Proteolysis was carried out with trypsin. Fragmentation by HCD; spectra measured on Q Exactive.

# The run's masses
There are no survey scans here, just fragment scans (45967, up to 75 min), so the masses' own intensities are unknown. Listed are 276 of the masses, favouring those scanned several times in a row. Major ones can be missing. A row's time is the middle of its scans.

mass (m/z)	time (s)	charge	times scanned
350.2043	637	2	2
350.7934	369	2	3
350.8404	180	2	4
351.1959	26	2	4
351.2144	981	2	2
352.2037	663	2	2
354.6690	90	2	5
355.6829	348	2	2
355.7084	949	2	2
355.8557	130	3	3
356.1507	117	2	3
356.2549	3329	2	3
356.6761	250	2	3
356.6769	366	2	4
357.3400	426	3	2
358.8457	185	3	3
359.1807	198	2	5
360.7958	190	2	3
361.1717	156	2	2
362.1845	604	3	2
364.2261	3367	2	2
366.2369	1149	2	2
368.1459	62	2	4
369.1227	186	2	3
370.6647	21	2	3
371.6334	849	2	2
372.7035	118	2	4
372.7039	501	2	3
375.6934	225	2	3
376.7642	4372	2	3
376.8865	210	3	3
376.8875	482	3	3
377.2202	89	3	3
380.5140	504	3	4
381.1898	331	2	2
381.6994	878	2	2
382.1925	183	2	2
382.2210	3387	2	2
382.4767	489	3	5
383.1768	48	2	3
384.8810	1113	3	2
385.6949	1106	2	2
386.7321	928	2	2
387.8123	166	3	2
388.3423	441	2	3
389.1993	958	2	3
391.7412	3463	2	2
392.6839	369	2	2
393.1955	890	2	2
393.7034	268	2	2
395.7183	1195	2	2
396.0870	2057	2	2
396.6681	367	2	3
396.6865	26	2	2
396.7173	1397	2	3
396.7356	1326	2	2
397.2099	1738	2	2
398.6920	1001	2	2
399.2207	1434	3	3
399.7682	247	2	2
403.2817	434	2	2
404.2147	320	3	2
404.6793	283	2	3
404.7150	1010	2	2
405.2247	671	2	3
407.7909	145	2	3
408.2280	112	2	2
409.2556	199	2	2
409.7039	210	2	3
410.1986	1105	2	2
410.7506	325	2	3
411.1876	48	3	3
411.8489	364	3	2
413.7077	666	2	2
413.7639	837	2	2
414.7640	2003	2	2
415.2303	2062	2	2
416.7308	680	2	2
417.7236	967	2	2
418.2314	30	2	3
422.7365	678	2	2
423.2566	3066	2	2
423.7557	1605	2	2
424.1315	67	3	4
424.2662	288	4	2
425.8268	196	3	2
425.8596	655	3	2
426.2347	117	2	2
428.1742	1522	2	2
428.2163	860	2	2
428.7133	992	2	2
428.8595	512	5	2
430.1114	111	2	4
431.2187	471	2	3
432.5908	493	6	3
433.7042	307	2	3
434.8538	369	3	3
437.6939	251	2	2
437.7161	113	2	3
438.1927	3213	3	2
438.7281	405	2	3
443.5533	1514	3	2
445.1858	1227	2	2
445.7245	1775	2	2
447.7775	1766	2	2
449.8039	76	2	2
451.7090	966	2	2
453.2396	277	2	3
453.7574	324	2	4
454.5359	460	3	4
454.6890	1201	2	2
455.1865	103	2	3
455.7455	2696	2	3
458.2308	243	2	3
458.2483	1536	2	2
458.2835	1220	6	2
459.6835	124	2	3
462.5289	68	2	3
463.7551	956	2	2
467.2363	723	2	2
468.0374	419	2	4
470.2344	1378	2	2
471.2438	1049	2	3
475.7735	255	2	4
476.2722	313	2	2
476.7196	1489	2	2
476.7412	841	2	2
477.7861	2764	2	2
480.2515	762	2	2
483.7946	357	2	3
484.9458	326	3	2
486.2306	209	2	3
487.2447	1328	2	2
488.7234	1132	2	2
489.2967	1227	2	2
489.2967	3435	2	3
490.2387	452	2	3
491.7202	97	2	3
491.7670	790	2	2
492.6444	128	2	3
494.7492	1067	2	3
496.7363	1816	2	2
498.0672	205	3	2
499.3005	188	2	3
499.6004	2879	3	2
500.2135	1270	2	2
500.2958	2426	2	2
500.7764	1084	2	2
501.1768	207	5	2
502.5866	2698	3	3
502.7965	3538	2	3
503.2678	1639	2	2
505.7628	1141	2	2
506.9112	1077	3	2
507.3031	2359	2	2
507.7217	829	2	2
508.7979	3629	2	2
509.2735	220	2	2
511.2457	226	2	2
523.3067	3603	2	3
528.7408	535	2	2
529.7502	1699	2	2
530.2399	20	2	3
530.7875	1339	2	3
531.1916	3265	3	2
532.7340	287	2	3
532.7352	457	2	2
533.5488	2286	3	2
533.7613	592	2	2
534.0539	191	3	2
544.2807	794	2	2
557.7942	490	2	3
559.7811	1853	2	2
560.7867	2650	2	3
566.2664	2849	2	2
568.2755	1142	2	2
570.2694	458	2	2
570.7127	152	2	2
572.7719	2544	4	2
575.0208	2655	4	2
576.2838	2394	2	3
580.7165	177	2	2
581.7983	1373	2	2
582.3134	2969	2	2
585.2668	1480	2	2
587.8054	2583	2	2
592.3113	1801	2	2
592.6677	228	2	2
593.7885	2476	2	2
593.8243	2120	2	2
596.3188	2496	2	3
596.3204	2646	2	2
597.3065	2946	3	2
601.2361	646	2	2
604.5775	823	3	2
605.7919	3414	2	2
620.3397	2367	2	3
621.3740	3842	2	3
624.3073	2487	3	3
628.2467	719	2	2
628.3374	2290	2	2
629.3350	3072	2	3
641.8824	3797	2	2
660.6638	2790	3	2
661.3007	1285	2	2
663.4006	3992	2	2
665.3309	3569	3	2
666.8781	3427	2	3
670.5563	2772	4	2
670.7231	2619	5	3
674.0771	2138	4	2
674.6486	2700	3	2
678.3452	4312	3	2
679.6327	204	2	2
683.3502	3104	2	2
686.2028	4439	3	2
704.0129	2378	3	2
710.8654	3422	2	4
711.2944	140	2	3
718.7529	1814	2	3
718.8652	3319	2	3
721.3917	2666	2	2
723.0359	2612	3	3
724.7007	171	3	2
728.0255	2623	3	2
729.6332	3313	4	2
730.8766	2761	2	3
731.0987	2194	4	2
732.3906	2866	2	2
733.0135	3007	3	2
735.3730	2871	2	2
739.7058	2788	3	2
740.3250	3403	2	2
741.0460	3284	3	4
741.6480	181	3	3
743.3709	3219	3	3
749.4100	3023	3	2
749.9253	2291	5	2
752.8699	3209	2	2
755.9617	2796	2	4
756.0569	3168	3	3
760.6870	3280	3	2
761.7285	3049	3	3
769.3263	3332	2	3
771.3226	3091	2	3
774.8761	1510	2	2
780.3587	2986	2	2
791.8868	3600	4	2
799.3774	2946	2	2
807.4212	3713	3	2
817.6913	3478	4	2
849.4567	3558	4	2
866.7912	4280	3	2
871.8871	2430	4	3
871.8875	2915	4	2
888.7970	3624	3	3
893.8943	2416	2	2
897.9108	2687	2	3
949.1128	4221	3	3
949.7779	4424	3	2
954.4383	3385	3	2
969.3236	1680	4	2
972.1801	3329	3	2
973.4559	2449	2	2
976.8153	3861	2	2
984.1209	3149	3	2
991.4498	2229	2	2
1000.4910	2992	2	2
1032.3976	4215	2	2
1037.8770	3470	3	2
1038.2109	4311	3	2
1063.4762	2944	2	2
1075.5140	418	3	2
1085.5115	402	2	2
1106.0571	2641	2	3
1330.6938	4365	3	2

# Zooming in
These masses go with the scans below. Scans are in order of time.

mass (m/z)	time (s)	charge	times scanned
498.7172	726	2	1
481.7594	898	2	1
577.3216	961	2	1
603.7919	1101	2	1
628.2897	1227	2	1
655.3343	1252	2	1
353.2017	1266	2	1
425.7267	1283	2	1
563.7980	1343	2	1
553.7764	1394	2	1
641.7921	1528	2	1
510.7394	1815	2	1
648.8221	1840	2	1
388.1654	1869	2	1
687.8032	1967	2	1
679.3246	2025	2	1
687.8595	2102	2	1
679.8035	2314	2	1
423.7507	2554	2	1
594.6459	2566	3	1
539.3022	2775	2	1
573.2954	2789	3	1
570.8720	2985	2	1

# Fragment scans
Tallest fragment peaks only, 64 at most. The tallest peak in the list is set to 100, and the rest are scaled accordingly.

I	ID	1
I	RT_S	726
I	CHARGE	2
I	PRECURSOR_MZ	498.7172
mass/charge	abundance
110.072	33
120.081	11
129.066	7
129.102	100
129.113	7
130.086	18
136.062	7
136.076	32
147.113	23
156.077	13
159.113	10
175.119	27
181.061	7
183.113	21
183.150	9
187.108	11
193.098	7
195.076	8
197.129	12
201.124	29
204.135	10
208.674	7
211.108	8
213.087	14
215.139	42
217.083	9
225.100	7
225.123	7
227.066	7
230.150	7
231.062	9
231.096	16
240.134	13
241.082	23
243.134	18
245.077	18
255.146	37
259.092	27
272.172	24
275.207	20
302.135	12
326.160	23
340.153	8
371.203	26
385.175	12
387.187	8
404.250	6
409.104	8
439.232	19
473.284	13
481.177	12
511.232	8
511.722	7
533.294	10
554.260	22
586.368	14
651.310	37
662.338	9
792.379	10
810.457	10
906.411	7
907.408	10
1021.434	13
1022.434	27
Shortlist:
  EDTPDYTR | 99%
Peak labels:
| m/z | ion |
|---|---|
| 175.119 | y1 |
| 439.232 | y3 |
| 554.260 | y4 |
| 651.310 | y5 |
| 326.160 | y5++ |
| 245.077 | b2 |
| 227.066 | b2-H2O |
| 217.083 | a2 |
| 129.113 | immonium R |
| 136.076 | immonium Y |
Probably mixed in: IEEVDDEEEEKK (3+, m/z 497.90): y1 147.113, b2 243.134, y2 275.207, y3 404.250, y4 533.294, y5 662.338, y7 906.411, y8 1021.434

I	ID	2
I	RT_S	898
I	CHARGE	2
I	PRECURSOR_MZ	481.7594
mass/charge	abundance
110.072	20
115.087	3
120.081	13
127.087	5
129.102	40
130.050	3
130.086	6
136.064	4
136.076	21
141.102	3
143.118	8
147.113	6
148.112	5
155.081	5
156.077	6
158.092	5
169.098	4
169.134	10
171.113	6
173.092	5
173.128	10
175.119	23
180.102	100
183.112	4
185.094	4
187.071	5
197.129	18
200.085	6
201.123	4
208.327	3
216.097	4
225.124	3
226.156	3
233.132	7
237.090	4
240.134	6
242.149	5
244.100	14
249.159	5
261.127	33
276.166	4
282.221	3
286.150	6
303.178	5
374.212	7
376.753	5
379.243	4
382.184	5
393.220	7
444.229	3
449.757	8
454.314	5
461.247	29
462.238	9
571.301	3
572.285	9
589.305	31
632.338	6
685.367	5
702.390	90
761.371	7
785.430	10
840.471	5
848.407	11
Shortlist:
  LM(ox)LQSAQR | 99%
Peak labels:
| m/z | ion |
|---|---|
| 175.119 | y1 |
| 303.178 | y2 |
| 461.247 | y4 |
| 702.390 | y6 |
| 261.127 | b2 |
| 374.212 | b3 |
| 589.305 | b5 |
| 158.092 | y1-NH3 |
| 286.150 | y2-NH3 |
| 685.367 | y6-NH3 |
| 785.430 | y7-CH4SO |
| 197.129 | b2-CH4SO |
| 233.132 | a2 |
| 449.757 | parent-CH4SO++ |

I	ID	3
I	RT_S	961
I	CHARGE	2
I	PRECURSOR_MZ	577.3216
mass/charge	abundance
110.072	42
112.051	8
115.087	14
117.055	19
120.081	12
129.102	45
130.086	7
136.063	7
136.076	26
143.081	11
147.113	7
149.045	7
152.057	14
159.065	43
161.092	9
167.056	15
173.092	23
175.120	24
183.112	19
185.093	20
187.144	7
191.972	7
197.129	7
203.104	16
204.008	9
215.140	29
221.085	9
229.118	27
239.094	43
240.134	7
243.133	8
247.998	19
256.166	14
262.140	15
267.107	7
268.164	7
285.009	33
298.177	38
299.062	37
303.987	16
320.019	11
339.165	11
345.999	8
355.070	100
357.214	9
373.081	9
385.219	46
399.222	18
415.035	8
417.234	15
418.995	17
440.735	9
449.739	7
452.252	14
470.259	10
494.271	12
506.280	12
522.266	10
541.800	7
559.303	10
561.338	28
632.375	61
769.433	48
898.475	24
Shortlist:
  AALEHAATTLR | 99%
Peak labels:
| m/z | ion |
|---|---|
| 175.120 | y1 |
| 561.338 | y5 |
| 632.375 | y6 |
| 769.433 | y7 |
| 385.219 | y7++ |
| 898.475 | y8 |
| 449.739 | y8++ |
| 506.280 | y9++ |
| 541.800 | y10++ |
| 143.081 | b2 |
| 256.166 | b3 |
| 522.266 | b5 |
| 440.735 | y8-H2O++ |
| 115.087 | a2 |
| 494.271 | a5 |
| 110.072 | immonium H |

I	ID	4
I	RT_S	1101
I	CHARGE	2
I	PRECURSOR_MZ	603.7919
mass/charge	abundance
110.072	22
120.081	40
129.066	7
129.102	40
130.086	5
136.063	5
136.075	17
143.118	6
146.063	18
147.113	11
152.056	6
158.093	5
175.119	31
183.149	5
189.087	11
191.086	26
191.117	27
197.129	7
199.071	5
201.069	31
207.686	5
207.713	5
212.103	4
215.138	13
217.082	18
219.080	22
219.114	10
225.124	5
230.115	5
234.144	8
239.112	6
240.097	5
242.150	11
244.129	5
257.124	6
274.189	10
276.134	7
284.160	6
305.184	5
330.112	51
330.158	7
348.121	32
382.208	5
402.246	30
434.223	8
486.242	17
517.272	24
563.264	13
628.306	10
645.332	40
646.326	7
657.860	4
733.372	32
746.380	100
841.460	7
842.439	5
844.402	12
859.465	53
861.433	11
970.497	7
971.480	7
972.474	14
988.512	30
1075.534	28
Shortlist:
  MSELTQDQVR | 99%
Peak labels:
| m/z | ion |
|---|---|
| 175.119 | y1 |
| 274.189 | y2 |
| 402.246 | y3 |
| 517.272 | y4 |
| 645.332 | y5 |
| 746.380 | y6 |
| 859.465 | y7 |
| 988.512 | y8 |
| 1075.534 | y9 |
| 219.080 | b2 |
| 348.121 | b3 |
| 158.093 | y1-NH3 |
| 628.306 | y5-NH3 |
| 841.460 | y7-H2O |
| 842.439 | y7-NH3 |
| 970.497 | y8-H2O |
| 971.480 | y8-NH3 |
| 486.242 | y8-NH3++ |
| 201.069 | b2-H2O |
| 330.112 | b3-H2O |
| 191.086 | a2 |
| 189.087 | internal SE-CO |
| 197.129 | internal LT-H2O |
| 199.071 | internal SE-H2O |
| 212.103 | internal TQ-H2O |
| 215.138 | internal LT |
| 217.082 | internal SE |
| 230.115 | internal TQ |

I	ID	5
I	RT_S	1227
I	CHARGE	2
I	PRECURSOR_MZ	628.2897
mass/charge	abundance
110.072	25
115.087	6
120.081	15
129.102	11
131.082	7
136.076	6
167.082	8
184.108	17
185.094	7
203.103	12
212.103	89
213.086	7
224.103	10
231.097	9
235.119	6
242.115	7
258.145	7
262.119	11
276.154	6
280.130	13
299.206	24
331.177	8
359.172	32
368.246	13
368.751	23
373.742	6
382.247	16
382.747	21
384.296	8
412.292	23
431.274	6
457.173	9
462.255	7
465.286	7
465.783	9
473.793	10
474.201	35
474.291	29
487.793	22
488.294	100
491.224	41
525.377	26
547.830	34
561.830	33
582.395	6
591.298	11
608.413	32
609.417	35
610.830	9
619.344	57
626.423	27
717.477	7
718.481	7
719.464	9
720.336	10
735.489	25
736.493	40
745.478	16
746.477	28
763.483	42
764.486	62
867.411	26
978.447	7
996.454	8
Shortlist:
  GTTEFEESVEK | 90%
Peak labels:
| m/z | ion |
|---|---|
| 276.154 | y2 |
| 462.255 | y4 |
| 591.298 | y5 |
| 720.336 | y6 |
| 867.411 | y7 |
| 996.454 | y8 |
| 129.102 | y1-H2O |
| 258.145 | y2-H2O |
| 978.447 | y8-H2O |
| 242.115 | b3-H2O |
| 131.082 | a2 |
| 120.081 | immonium F |

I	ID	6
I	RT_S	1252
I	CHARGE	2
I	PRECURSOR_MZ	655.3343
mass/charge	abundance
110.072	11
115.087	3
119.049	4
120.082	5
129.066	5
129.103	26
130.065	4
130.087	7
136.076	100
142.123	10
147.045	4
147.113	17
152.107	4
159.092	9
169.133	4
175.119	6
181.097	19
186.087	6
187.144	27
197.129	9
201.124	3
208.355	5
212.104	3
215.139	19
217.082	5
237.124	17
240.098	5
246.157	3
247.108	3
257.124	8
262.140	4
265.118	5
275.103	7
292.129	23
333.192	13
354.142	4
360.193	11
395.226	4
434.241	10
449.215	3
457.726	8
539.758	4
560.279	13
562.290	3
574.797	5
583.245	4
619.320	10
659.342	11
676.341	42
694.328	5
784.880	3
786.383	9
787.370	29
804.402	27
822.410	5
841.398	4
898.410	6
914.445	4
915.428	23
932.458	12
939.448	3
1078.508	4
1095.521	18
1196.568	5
Shortlist:
  LTYQQGGQTWK | 99%
Peak labels:
| m/z | ion |
|---|---|
| 147.113 | y1 |
| 333.192 | y2 |
| 434.241 | y3 |
| 619.320 | y5 |
| 676.341 | y6 |
| 804.402 | y7 |
| 932.458 | y8 |
| 1095.521 | y9 |
| 1196.568 | y10 |
| 215.139 | b2 |
| 129.103 | y1-H2O |
| 130.087 | y1-NH3 |
| 786.383 | y7-H2O |
| 787.370 | y7-NH3 |
| 914.445 | y8-H2O |
| 915.428 | y8-NH3 |
| 457.726 | y8-H2O++ |
| 197.129 | b2-H2O |
| 360.193 | b3-H2O |
| 187.144 | a2 |
| 186.087 | internal QG |
| 237.124 | internal TY-CO |
| 247.108 | internal TY-H2O |
| 257.124 | internal QQ |
| 265.118 | internal TY |
| 292.129 | internal YQ |
| 136.076 | immonium Y |
| 159.092 | immonium W |

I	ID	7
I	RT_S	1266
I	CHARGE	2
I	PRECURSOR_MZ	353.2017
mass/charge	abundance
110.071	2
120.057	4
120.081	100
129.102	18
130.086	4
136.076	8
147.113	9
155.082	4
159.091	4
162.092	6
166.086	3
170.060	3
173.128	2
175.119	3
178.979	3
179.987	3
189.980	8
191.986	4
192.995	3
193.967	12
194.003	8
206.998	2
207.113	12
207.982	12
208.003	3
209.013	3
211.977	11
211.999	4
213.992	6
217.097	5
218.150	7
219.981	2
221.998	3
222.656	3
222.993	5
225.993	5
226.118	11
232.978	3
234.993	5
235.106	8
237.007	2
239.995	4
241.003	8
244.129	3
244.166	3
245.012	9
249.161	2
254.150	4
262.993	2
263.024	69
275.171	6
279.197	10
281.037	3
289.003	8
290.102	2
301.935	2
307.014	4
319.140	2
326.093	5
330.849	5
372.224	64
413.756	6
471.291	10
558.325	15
Shortlist:
  FSVPGAK | 99%
Peak labels:
| m/z | ion |
|---|---|
| 147.113 | y1 |
| 218.150 | y2 |
| 275.171 | y3 |
| 372.224 | y4 |
| 471.291 | y5 |
| 558.325 | y6 |
| 235.106 | b2 |
| 129.102 | y1-H2O |
| 130.086 | y1-NH3 |
| 217.097 | b2-H2O |
| 207.113 | a2 |
| 155.082 | internal PG |
| 226.118 | internal PGA |
| 254.150 | internal VPG |
| 120.081 | immonium F |

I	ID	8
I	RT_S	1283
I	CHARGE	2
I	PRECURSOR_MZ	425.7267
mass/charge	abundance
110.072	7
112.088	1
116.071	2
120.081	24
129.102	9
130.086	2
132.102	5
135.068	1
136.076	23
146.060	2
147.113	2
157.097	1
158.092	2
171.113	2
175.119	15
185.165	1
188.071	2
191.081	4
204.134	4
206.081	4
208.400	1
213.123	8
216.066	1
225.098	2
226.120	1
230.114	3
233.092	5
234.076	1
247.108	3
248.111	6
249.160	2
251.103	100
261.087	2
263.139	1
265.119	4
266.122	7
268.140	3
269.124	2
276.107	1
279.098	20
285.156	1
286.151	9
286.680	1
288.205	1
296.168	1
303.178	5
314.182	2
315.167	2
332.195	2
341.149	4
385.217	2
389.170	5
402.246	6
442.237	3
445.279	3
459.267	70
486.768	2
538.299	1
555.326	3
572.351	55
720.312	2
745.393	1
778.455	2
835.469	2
Shortlist:
  DYLGVQR | 99%
Peak labels:
| m/z | ion |
|---|---|
| 175.119 | y1 |
| 303.178 | y2 |
| 402.246 | y3 |
| 459.267 | y4 |
| 572.351 | y5 |
| 286.680 | y5++ |
| 279.098 | b2 |
| 158.092 | y1-NH3 |
| 286.151 | y2-NH3 |
| 385.217 | y3-NH3 |
| 442.237 | y4-NH3 |
| 555.326 | y5-NH3 |
| 261.087 | b2-H2O |
| 251.103 | a2 |
| 129.102 | internal GV-CO |
| 157.097 | internal GV |
| 171.113 | internal LG |
| 285.156 | internal GVQ |
| 112.088 | immonium R-NH3 |
| 136.076 | immonium Y |

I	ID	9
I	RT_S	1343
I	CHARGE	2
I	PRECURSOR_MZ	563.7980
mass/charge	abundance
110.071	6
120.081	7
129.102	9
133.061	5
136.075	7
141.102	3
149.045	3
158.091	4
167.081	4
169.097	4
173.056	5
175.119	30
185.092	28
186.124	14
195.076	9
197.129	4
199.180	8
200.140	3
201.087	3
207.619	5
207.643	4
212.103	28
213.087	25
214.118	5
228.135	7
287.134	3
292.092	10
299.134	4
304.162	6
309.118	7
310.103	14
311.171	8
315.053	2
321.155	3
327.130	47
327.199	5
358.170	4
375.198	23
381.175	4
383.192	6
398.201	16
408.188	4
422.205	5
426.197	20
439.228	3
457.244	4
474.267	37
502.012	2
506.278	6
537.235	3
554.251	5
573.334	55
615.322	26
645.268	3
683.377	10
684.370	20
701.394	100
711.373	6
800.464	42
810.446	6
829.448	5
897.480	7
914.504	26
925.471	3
Shortlist:
  DPNVQVVAER | 99%
Peak labels:
| m/z | ion |
|---|---|
| 175.119 | y1 |
| 304.162 | y2 |
| 375.198 | y3 |
| 474.267 | y4 |
| 573.334 | y5 |
| 701.394 | y6 |
| 800.464 | y7 |
| 914.504 | y8 |
| 506.278 | y9++ |
| 213.087 | b2 |
| 327.130 | b3 |
| 426.197 | b4 |
| 554.251 | b5 |
| 158.091 | y1-NH3 |
| 287.134 | y2-NH3 |
| 358.170 | y3-NH3 |
| 457.244 | y4-NH3 |
| 683.377 | y6-H2O |
| 684.370 | y6-NH3 |
| 897.480 | y8-NH3 |
| 195.076 | b2-H2O |
| 309.118 | b3-H2O |
| 310.103 | b3-NH3 |
| 408.188 | b4-H2O |
| 537.235 | b5-NH3 |
| 185.092 | a2 |
| 299.134 | a3 |
| 398.201 | a4 |
| 186.124 | internal NV-CO |
| 200.140 | internal VQ-CO |
| 201.087 | internal AE |
| 212.103 | internal PN |
| 214.118 | internal NV |
| 228.135 | internal VQ |
| 311.171 | internal PNV |
| 439.228 | internal PNVQ |

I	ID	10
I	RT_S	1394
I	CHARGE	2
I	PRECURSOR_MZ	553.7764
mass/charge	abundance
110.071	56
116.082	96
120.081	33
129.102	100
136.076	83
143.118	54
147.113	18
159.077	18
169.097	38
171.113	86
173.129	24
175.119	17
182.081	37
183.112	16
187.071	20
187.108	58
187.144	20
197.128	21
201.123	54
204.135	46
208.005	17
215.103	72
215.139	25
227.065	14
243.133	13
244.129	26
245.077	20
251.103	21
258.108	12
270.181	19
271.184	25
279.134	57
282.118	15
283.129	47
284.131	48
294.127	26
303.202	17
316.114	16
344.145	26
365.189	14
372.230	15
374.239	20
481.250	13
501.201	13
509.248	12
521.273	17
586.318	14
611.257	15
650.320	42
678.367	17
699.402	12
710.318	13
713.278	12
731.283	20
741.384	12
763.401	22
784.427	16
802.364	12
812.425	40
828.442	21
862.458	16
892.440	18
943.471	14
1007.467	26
Shortlist:
  VDELEM(ox)AVGK | 99%
Peak labels:
| m/z | ion |
|---|---|
| 147.113 | y1 |
| 204.135 | y2 |
| 303.202 | y3 |
| 374.239 | y4 |
| 521.273 | y5 |
| 650.320 | y6 |
| 763.401 | y7 |
| 892.440 | y8 |
| 1007.467 | y9 |
| 215.103 | b2 |
| 344.145 | b3 |
| 129.102 | y1-H2O |
| 586.318 | y6-CH4SO |
| 699.402 | y7-CH4SO |
| 828.442 | y8-CH4SO |
| 943.471 | y9-CH4SO |
| 187.108 | a2 |

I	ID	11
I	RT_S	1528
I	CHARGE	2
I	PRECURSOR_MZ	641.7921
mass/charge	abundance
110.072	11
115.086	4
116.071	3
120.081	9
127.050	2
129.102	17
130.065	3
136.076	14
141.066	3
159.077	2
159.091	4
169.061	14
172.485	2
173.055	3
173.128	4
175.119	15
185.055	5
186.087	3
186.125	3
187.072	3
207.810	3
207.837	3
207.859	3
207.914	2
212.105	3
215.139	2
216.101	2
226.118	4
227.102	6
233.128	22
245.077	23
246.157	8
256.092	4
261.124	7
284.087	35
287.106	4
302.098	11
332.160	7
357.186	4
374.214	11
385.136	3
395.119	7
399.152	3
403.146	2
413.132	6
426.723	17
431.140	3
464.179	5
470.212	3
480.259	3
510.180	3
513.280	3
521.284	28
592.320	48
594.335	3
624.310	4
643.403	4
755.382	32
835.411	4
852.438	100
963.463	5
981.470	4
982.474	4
Shortlist:
  EGDEPYAFQAR | 99%
Peak labels:
| m/z | ion |
|---|---|
| 175.119 | y1 |
| 246.157 | y2 |
| 374.214 | y3 |
| 521.284 | y4 |
| 592.320 | y5 |
| 755.382 | y6 |
| 852.438 | y7 |
| 426.723 | y7++ |
| 981.470 | y8 |
| 187.072 | b2 |
| 302.098 | b3 |
| 431.140 | b4 |
| 357.186 | y3-NH3 |
| 835.411 | y7-NH3 |
| 963.463 | y8-H2O |
| 169.061 | b2-H2O |
| 284.087 | b3-H2O |
| 413.132 | b4-H2O |
| 510.180 | b5-H2O |
| 159.077 | a2 |
| 403.146 | a4 |
| 173.055 | internal GD |
| 227.102 | internal EP |
| 233.128 | internal PY-CO |
| 245.077 | internal DE |
| 261.124 | internal PY |
| 332.160 | internal PYA |
| 399.152 | internal GDEP |
| 120.081 | immonium F |
| 136.076 | immonium Y |
| 982.474 | y8 isotope |

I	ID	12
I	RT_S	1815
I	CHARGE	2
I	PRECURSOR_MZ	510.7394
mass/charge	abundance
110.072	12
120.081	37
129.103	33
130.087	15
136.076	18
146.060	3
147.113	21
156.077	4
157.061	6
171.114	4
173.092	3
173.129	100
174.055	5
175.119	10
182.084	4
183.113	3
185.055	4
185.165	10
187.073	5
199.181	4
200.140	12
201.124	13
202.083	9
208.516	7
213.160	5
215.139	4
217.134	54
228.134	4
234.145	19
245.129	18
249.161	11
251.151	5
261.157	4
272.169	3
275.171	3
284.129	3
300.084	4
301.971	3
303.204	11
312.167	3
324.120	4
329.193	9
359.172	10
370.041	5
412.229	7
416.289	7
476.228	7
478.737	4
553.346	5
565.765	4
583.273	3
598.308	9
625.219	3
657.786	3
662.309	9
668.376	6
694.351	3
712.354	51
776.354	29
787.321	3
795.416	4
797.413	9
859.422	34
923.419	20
Shortlist:
  PFNWM(ox)GPR | 99%
Peak labels:
| m/z | ion |
|---|---|
| 175.119 | y1 |
| 272.169 | y2 |
| 329.193 | y3 |
| 476.228 | y4 |
| 662.309 | y5 |
| 776.354 | y6 |
| 923.419 | y7 |
| 245.129 | b2 |
| 359.172 | b3 |
| 312.167 | y3-NH3 |
| 412.229 | y4-CH4SO |
| 598.308 | y5-CH4SO |
| 712.354 | y6-CH4SO |
| 859.422 | y7-CH4SO |
| 217.134 | a2 |
| 478.737 | parent-CH4SO++ |
| 120.081 | immonium F |

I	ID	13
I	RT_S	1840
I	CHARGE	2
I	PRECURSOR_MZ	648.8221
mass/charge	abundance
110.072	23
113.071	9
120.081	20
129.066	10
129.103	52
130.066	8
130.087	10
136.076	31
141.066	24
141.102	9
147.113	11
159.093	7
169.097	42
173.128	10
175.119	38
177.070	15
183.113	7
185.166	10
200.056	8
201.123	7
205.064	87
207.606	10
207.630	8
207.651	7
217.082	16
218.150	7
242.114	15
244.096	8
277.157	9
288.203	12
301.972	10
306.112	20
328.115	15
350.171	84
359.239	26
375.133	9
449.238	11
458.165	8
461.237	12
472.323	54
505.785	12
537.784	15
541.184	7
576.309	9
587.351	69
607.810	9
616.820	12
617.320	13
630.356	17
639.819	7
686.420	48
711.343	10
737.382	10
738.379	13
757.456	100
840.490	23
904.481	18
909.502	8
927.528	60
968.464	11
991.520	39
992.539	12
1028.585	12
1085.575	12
Shortlist:
  M(ox)GTSM(ox)AVDIALR | 99%
Peak labels:
| m/z | ion |
|---|---|
| 175.119 | y1 |
| 288.203 | y2 |
| 359.239 | y3 |
| 472.323 | y4 |
| 587.351 | y5 |
| 686.420 | y6 |
| 757.456 | y7 |
| 991.520 | y9 |
| 205.064 | b2 |
| 306.112 | b3 |
| 840.490 | y8-CH4SO |
| 927.528 | y9-CH4SO |
| 537.784 | y10-H2O++ |
| 141.066 | b2-CH4SO |
| 242.114 | b3-CH4SO |
| 375.133 | b4-H2O |
| 177.070 | a2 |
| 616.820 | parent-CH4SO++ |
| 639.819 | parent-H2O++ |
| 617.320 | parent-CH4SO++ isotope |

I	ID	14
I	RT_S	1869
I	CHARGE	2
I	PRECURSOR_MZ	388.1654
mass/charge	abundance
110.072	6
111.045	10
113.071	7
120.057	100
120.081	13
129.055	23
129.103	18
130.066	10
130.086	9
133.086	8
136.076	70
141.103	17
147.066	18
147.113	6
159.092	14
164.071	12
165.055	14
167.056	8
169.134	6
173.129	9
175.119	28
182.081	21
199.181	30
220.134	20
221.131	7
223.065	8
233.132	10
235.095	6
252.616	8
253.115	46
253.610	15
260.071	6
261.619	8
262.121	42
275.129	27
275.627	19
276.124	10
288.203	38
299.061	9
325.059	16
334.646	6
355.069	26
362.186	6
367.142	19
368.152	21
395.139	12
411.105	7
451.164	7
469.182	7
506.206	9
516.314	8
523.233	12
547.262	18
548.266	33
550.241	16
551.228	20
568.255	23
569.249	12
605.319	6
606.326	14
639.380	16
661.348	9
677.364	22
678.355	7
Shortlist: no reliable match

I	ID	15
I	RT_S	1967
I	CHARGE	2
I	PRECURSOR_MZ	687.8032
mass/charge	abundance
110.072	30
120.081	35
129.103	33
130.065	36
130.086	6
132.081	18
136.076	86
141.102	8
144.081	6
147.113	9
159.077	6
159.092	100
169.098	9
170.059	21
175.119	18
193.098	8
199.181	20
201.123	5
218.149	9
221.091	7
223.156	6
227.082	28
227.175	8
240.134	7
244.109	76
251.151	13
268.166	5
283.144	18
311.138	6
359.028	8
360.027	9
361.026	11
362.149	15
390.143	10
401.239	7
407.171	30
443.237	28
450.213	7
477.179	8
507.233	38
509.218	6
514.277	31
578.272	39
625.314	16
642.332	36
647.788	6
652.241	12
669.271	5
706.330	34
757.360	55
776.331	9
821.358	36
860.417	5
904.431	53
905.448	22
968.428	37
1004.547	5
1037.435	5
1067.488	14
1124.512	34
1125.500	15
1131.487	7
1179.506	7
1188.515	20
Shortlist:
  WGYFDQAGQM(ox)R | 99%
Peak labels:
| m/z | ion |
|---|---|
| 175.119 | y1 |
| 450.213 | y3 |
| 507.233 | y4 |
| 578.272 | y5 |
| 706.330 | y6 |
| 821.358 | y7 |
| 968.428 | y8 |
| 1131.487 | y9 |
| 1188.515 | y10 |
| 244.109 | b2 |
| 407.171 | b3 |
| 669.271 | b5 |
| 443.237 | y4-CH4SO |
| 514.277 | y5-CH4SO |
| 642.332 | y6-CH4SO |
| 757.360 | y7-CH4SO |
| 904.431 | y8-CH4SO |
| 1067.488 | y9-CH4SO |
| 1124.512 | y10-CH4SO |
| 193.098 | internal GY-CO |
| 221.091 | internal GY |
| 283.144 | internal YF-CO |
| 311.138 | internal YF |
| 120.081 | immonium F |
| 136.076 | immonium Y |
| 159.092 | immonium W |

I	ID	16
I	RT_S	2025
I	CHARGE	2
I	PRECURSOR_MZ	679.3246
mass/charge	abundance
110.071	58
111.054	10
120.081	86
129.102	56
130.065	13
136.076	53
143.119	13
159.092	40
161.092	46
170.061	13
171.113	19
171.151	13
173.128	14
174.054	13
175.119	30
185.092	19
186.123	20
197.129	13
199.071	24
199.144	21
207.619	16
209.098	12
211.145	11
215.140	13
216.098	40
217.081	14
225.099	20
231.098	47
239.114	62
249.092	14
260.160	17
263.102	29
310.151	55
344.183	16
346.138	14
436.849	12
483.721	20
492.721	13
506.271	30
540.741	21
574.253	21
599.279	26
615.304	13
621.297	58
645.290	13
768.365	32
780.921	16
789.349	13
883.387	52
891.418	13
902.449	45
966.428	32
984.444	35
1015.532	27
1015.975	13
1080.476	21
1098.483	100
Shortlist:
  THAPVDFDTNVAA | 99%
Peak labels:
| m/z | ion |
|---|---|
| 161.092 | y2 |
| 260.160 | y3 |
| 239.114 | b2 |
| 310.151 | b3 |
| 506.271 | b5 |
| 621.297 | b6 |
| 768.365 | b7 |
| 883.387 | b8 |
| 984.444 | b9 |
| 492.721 | b9++ |
| 1098.483 | b10 |
| 599.279 | b11++ |
| 966.428 | b9-H2O |
| 483.721 | b9-H2O++ |
| 1080.476 | b10-H2O |
| 540.741 | b10-H2O++ |
| 143.119 | internal VA-CO |
| 171.113 | internal VA |
| 197.129 | internal PV |
| 199.071 | internal DT-H2O |
| 216.098 | internal TN |
| 217.081 | internal DT |
| 263.102 | internal DF |
| 574.253 | internal PVDFD |
| 110.071 | immonium H |
| 120.081 | immonium F |

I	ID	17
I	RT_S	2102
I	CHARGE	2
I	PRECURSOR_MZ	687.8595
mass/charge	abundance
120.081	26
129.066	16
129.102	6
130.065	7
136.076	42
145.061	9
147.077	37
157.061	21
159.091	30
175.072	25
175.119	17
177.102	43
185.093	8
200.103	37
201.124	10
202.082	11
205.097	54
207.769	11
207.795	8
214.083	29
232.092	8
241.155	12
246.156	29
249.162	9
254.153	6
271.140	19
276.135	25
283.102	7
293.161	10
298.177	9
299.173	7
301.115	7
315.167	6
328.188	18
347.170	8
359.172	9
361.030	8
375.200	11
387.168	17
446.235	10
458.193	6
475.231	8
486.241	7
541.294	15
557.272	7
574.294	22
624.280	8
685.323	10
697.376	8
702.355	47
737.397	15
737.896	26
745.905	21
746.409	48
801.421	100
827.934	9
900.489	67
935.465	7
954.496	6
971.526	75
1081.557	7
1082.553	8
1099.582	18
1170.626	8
Shortlist:
  GFAQAVVQQAEAR | 99%
Peak labels:
| m/z | ion |
|---|---|
| 175.119 | y1 |
| 246.156 | y2 |
| 375.200 | y3 |
| 446.235 | y4 |
| 702.355 | y6 |
| 900.489 | y8 |
| 971.526 | y9 |
| 1099.582 | y10 |
| 1170.626 | y11 |
| 205.097 | b2 |
| 276.135 | b3 |
| 475.231 | b5 |
| 574.294 | b6 |
| 801.421 | b8 |
| 685.323 | y6-NH3 |
| 954.496 | y9-NH3 |
| 1082.553 | y10-NH3 |
| 541.294 | y10-H2O++ |
| 387.168 | b4-NH3 |
| 557.272 | b6-NH3 |
| 177.102 | a2 |
| 200.103 | internal AQ |
| 271.140 | internal AQA |
| 299.173 | internal QAV |
| 347.170 | internal FAQ |
| 120.081 | immonium F |

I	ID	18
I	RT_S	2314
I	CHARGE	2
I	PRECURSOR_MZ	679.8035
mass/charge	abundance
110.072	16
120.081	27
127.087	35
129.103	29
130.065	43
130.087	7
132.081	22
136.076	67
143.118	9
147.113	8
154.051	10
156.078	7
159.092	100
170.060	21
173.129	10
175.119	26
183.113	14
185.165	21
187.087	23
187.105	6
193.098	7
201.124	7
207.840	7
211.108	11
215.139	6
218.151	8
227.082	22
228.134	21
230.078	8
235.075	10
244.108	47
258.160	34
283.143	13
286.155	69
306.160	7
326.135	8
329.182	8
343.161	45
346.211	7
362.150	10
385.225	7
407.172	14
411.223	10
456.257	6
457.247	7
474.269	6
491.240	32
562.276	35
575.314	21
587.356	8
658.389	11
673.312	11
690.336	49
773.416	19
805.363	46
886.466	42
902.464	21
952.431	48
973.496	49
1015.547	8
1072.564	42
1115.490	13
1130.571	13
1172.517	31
Relative to scan 15, this peptide measures about 16.00 Da lighter. Recurring here: scan 15's b2, b3 and y1. Moved by the same mass: scan 15's y4 to 491.240, y5 to 562.276, y6 to 690.336, y7 to 805.363, y8 to 952.431.
Shortlist:
  WGYFDQAGQMR | 99%
Peak labels:
| m/z | ion |
|---|---|
| 175.119 | y1 |
| 306.160 | y2 |
| 491.240 | y4 |
| 562.276 | y5 |
| 690.336 | y6 |
| 805.363 | y7 |
| 952.431 | y8 |
| 1115.490 | y9 |
| 1172.517 | y10 |
| 244.108 | b2 |
| 407.172 | b3 |
| 673.312 | y6-NH3 |
| 120.081 | immonium F |
| 136.076 | immonium Y |
| 159.092 | immonium W |
Probably mixed in: VWVSPVDATVER (2+, m/z 679.36): b2 286.155, b3 385.225, y5 575.314, y8 886.466, y9 973.496, y10 1072.564

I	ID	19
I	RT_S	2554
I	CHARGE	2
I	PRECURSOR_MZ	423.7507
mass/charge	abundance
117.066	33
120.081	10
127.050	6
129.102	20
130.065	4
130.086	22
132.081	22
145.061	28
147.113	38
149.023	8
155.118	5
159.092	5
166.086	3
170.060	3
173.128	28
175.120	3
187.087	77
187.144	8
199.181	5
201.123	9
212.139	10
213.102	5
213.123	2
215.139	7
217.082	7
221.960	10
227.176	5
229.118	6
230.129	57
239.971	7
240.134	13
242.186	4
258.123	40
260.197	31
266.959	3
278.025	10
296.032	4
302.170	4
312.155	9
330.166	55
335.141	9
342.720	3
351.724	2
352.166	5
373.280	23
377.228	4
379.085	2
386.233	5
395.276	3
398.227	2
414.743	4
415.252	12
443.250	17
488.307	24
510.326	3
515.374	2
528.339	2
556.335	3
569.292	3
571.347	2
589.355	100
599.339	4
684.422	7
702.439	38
Shortlist:
  GSLTDLLK | 99%
Peak labels:
| m/z | ion |
|---|---|
| 147.113 | y1 |
| 260.197 | y2 |
| 373.280 | y3 |
| 488.307 | y4 |
| 589.355 | y5 |
| 702.439 | y6 |
| 351.724 | y6++ |
| 145.061 | b2 |
| 129.102 | y1-H2O |
| 130.086 | y1-NH3 |
| 242.186 | y2-H2O |
| 571.347 | y5-H2O |
| 342.720 | y6-H2O++ |
| 386.233 | y7-H2O++ |
| 127.050 | b2-H2O |
| 240.134 | b3-H2O |
| 569.292 | b6-H2O |
| 117.066 | a2 |
| 414.743 | parent-H2O++ |
| 173.128 | internal SL-CO |
| 187.144 | internal LT-CO |
| 199.181 | internal LL-CO |
| 201.123 | internal SL |
| 215.139 | internal LT |
| 217.082 | internal TD |
| 227.176 | internal LL |
| 229.118 | internal DL |
| 302.170 | internal SLT |
| 312.155 | internal LTD-H2O |
| 330.166 | internal LTD |
| 443.250 | internal LTDL |

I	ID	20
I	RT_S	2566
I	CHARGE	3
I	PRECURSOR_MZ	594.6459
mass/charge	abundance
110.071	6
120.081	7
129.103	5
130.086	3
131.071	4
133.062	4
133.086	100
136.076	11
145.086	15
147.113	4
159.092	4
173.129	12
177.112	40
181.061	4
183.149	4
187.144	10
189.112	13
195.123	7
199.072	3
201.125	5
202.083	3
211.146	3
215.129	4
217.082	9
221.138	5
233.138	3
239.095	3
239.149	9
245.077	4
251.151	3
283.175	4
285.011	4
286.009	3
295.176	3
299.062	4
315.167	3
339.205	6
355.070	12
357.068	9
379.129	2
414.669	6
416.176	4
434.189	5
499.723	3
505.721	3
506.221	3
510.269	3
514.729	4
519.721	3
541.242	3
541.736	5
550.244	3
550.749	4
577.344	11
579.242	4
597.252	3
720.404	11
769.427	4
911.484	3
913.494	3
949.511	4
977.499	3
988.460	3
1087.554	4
Shortlist:
  DEPLQLHTQPLTSFR | 90%
Peak labels:
| m/z | ion |
|---|---|
| 510.269 | y4 |
| 720.404 | y6 |
| 949.511 | y8 |
| 769.427 | y13++ |
| 245.077 | b2 |
| 217.082 | a2 |
| 110.071 | immonium H |
| 120.081 | immonium F |

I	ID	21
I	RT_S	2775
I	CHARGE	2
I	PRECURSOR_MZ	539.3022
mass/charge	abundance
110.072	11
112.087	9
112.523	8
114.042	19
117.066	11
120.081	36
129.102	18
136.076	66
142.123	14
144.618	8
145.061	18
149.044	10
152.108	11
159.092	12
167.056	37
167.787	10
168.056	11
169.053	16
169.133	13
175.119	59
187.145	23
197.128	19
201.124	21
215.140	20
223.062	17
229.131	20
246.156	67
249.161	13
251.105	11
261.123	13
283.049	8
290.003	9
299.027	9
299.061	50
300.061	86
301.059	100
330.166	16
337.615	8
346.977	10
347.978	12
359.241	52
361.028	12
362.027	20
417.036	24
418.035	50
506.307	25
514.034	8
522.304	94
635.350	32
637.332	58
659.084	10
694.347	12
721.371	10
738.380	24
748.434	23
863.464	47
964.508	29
Shortlist:
  LTDLEFLAR | 99%
Peak labels:
| m/z | ion |
|---|---|
| 175.119 | y1 |
| 246.156 | y2 |
| 359.241 | y3 |
| 506.307 | y4 |
| 635.350 | y5 |
| 748.434 | y6 |
| 863.464 | y7 |
| 964.508 | y8 |
| 215.140 | b2 |
| 330.166 | b3 |
| 229.131 | y2-NH3 |
| 197.128 | b2-H2O |
| 187.145 | a2 |
| 112.087 | immonium R-NH3 |
| 120.081 | immonium F |

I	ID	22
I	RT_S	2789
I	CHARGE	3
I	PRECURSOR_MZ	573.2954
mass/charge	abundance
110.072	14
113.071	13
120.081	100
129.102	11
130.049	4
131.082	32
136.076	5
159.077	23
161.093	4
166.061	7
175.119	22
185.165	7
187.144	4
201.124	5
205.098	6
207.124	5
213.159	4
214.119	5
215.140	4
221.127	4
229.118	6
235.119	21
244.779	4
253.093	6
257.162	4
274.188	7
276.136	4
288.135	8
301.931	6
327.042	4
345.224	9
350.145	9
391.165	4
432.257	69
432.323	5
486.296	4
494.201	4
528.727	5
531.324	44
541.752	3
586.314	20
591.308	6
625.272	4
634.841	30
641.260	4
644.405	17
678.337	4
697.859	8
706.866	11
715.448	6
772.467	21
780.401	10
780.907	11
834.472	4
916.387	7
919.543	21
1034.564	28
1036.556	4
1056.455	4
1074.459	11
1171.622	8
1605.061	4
Shortlist:
  GTFGSPHDFGALVSAVR | 99%
Peak labels:
| m/z | ion |
|---|---|
| 175.119 | y1 |
| 274.188 | y2 |
| 345.224 | y3 |
| 432.257 | y4 |
| 531.324 | y5 |
| 644.405 | y6 |
| 715.448 | y7 |
| 772.467 | y8 |
| 919.543 | y9 |
| 1034.564 | y10 |
| 1171.622 | y11 |
| 586.314 | y11++ |
| 634.841 | y12++ |
| 706.866 | y14++ |
| 780.401 | y15++ |
| 159.077 | b2 |
| 1074.459 | b11 |
| 257.162 | y2-NH3 |
| 697.859 | y14-H2O++ |
| 288.135 | b3-H2O |
| 391.165 | b8-H2O++ |
| 1056.455 | b11-H2O |
| 528.727 | b11-H2O++ |
| 131.082 | a2 |
| 185.165 | internal LV-CO |
| 205.098 | internal FG |
| 207.124 | internal PH-CO |
| 213.159 | internal LV |
| 235.119 | internal PH |
| 253.093 | internal HD |
| 276.136 | internal FGA |
| 350.145 | internal PHD |
| 625.272 | internal PHDFGA |
| 110.072 | immonium H |
| 120.081 | immonium F |
| 780.907 | y15++ isotope |

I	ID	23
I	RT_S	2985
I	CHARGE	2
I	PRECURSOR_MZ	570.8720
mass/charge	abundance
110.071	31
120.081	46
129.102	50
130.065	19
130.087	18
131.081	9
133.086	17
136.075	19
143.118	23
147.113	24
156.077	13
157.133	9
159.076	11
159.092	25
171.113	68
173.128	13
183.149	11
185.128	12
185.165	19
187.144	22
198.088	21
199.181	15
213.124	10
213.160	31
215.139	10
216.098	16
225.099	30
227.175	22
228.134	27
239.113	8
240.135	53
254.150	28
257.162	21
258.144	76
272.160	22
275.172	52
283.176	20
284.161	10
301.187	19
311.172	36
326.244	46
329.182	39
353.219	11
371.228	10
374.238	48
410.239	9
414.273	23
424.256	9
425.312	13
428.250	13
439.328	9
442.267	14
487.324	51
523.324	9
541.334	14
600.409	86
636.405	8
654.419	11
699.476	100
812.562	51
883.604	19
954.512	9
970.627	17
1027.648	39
Shortlist:
  LGSALVLLVQK | 99%
Peak labels:
| m/z | ion |
|---|---|
| 147.113 | y1 |
| 275.172 | y2 |
| 374.238 | y3 |
| 487.324 | y4 |
| 600.409 | y5 |
| 699.476 | y6 |
| 812.562 | y7 |
| 883.604 | y8 |
| 970.627 | y9 |
| 1027.648 | y10 |
| 171.113 | b2 |
| 258.144 | b3 |
| 329.182 | b4 |
| 442.267 | b5 |
| 541.334 | b6 |
| 654.419 | b7 |
| 129.102 | y1-H2O |
| 130.087 | y1-NH3 |
| 257.162 | y2-H2O |
| 240.135 | b3-H2O |
| 311.172 | b4-H2O |
| 424.256 | b5-H2O |
| 523.324 | b6-H2O |
| 636.405 | b7-H2O |
| 143.118 | a2 |
| 301.187 | a4 |
| 414.273 | a5 |
| 131.081 | internal SA-CO |
| 157.133 | internal AL-CO |
| 159.076 | internal SA |
| 185.128 | internal AL |
| 185.165 | internal LV-CO |
| 198.088 | internal GSA-H2O |
| 199.181 | internal LL-CO |
| 213.160 | internal LV |
| 216.098 | internal GSA |
| 227.175 | internal LL |
| 228.134 | internal VQ |
| 254.150 | internal SAL-H2O |
| 272.160 | internal SAL |
| 326.244 | internal LVL |
| 371.228 | internal SALV |
| 425.312 | internal VLLV |
| 439.328 | internal LVLL |

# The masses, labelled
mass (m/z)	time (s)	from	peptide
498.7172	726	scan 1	EDTPDYTR
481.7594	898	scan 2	LM(ox)LQSAQR
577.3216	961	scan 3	AALEHAATTLR
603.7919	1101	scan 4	MSELTQDQVR
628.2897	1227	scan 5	GTTEFEESVEK
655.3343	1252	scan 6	LTYQQGGQTWK
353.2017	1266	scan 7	FSVPGAK
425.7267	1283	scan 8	DYLGVQR
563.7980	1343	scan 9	DPNVQVVAER
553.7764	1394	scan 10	VDELEM(ox)AVGK
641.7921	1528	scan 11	EGDEPYAFQAR
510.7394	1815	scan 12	PFNWM(ox)GPR
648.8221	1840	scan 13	M(ox)GTSM(ox)AVDIALR
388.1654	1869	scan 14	unknown
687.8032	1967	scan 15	WGYFDQAGQM(ox)R
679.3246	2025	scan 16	THAPVDFDTNVAA
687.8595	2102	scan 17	GFAQAVVQQAEAR
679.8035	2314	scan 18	WGYFDQAGQMR
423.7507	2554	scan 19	GSLTDLLK
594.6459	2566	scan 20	DEPLQLHTQPLTSFR
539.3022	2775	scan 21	LTDLEFLAR
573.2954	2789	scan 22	GTFGSPHDFGALVSAVR
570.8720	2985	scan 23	LGSALVLLVQK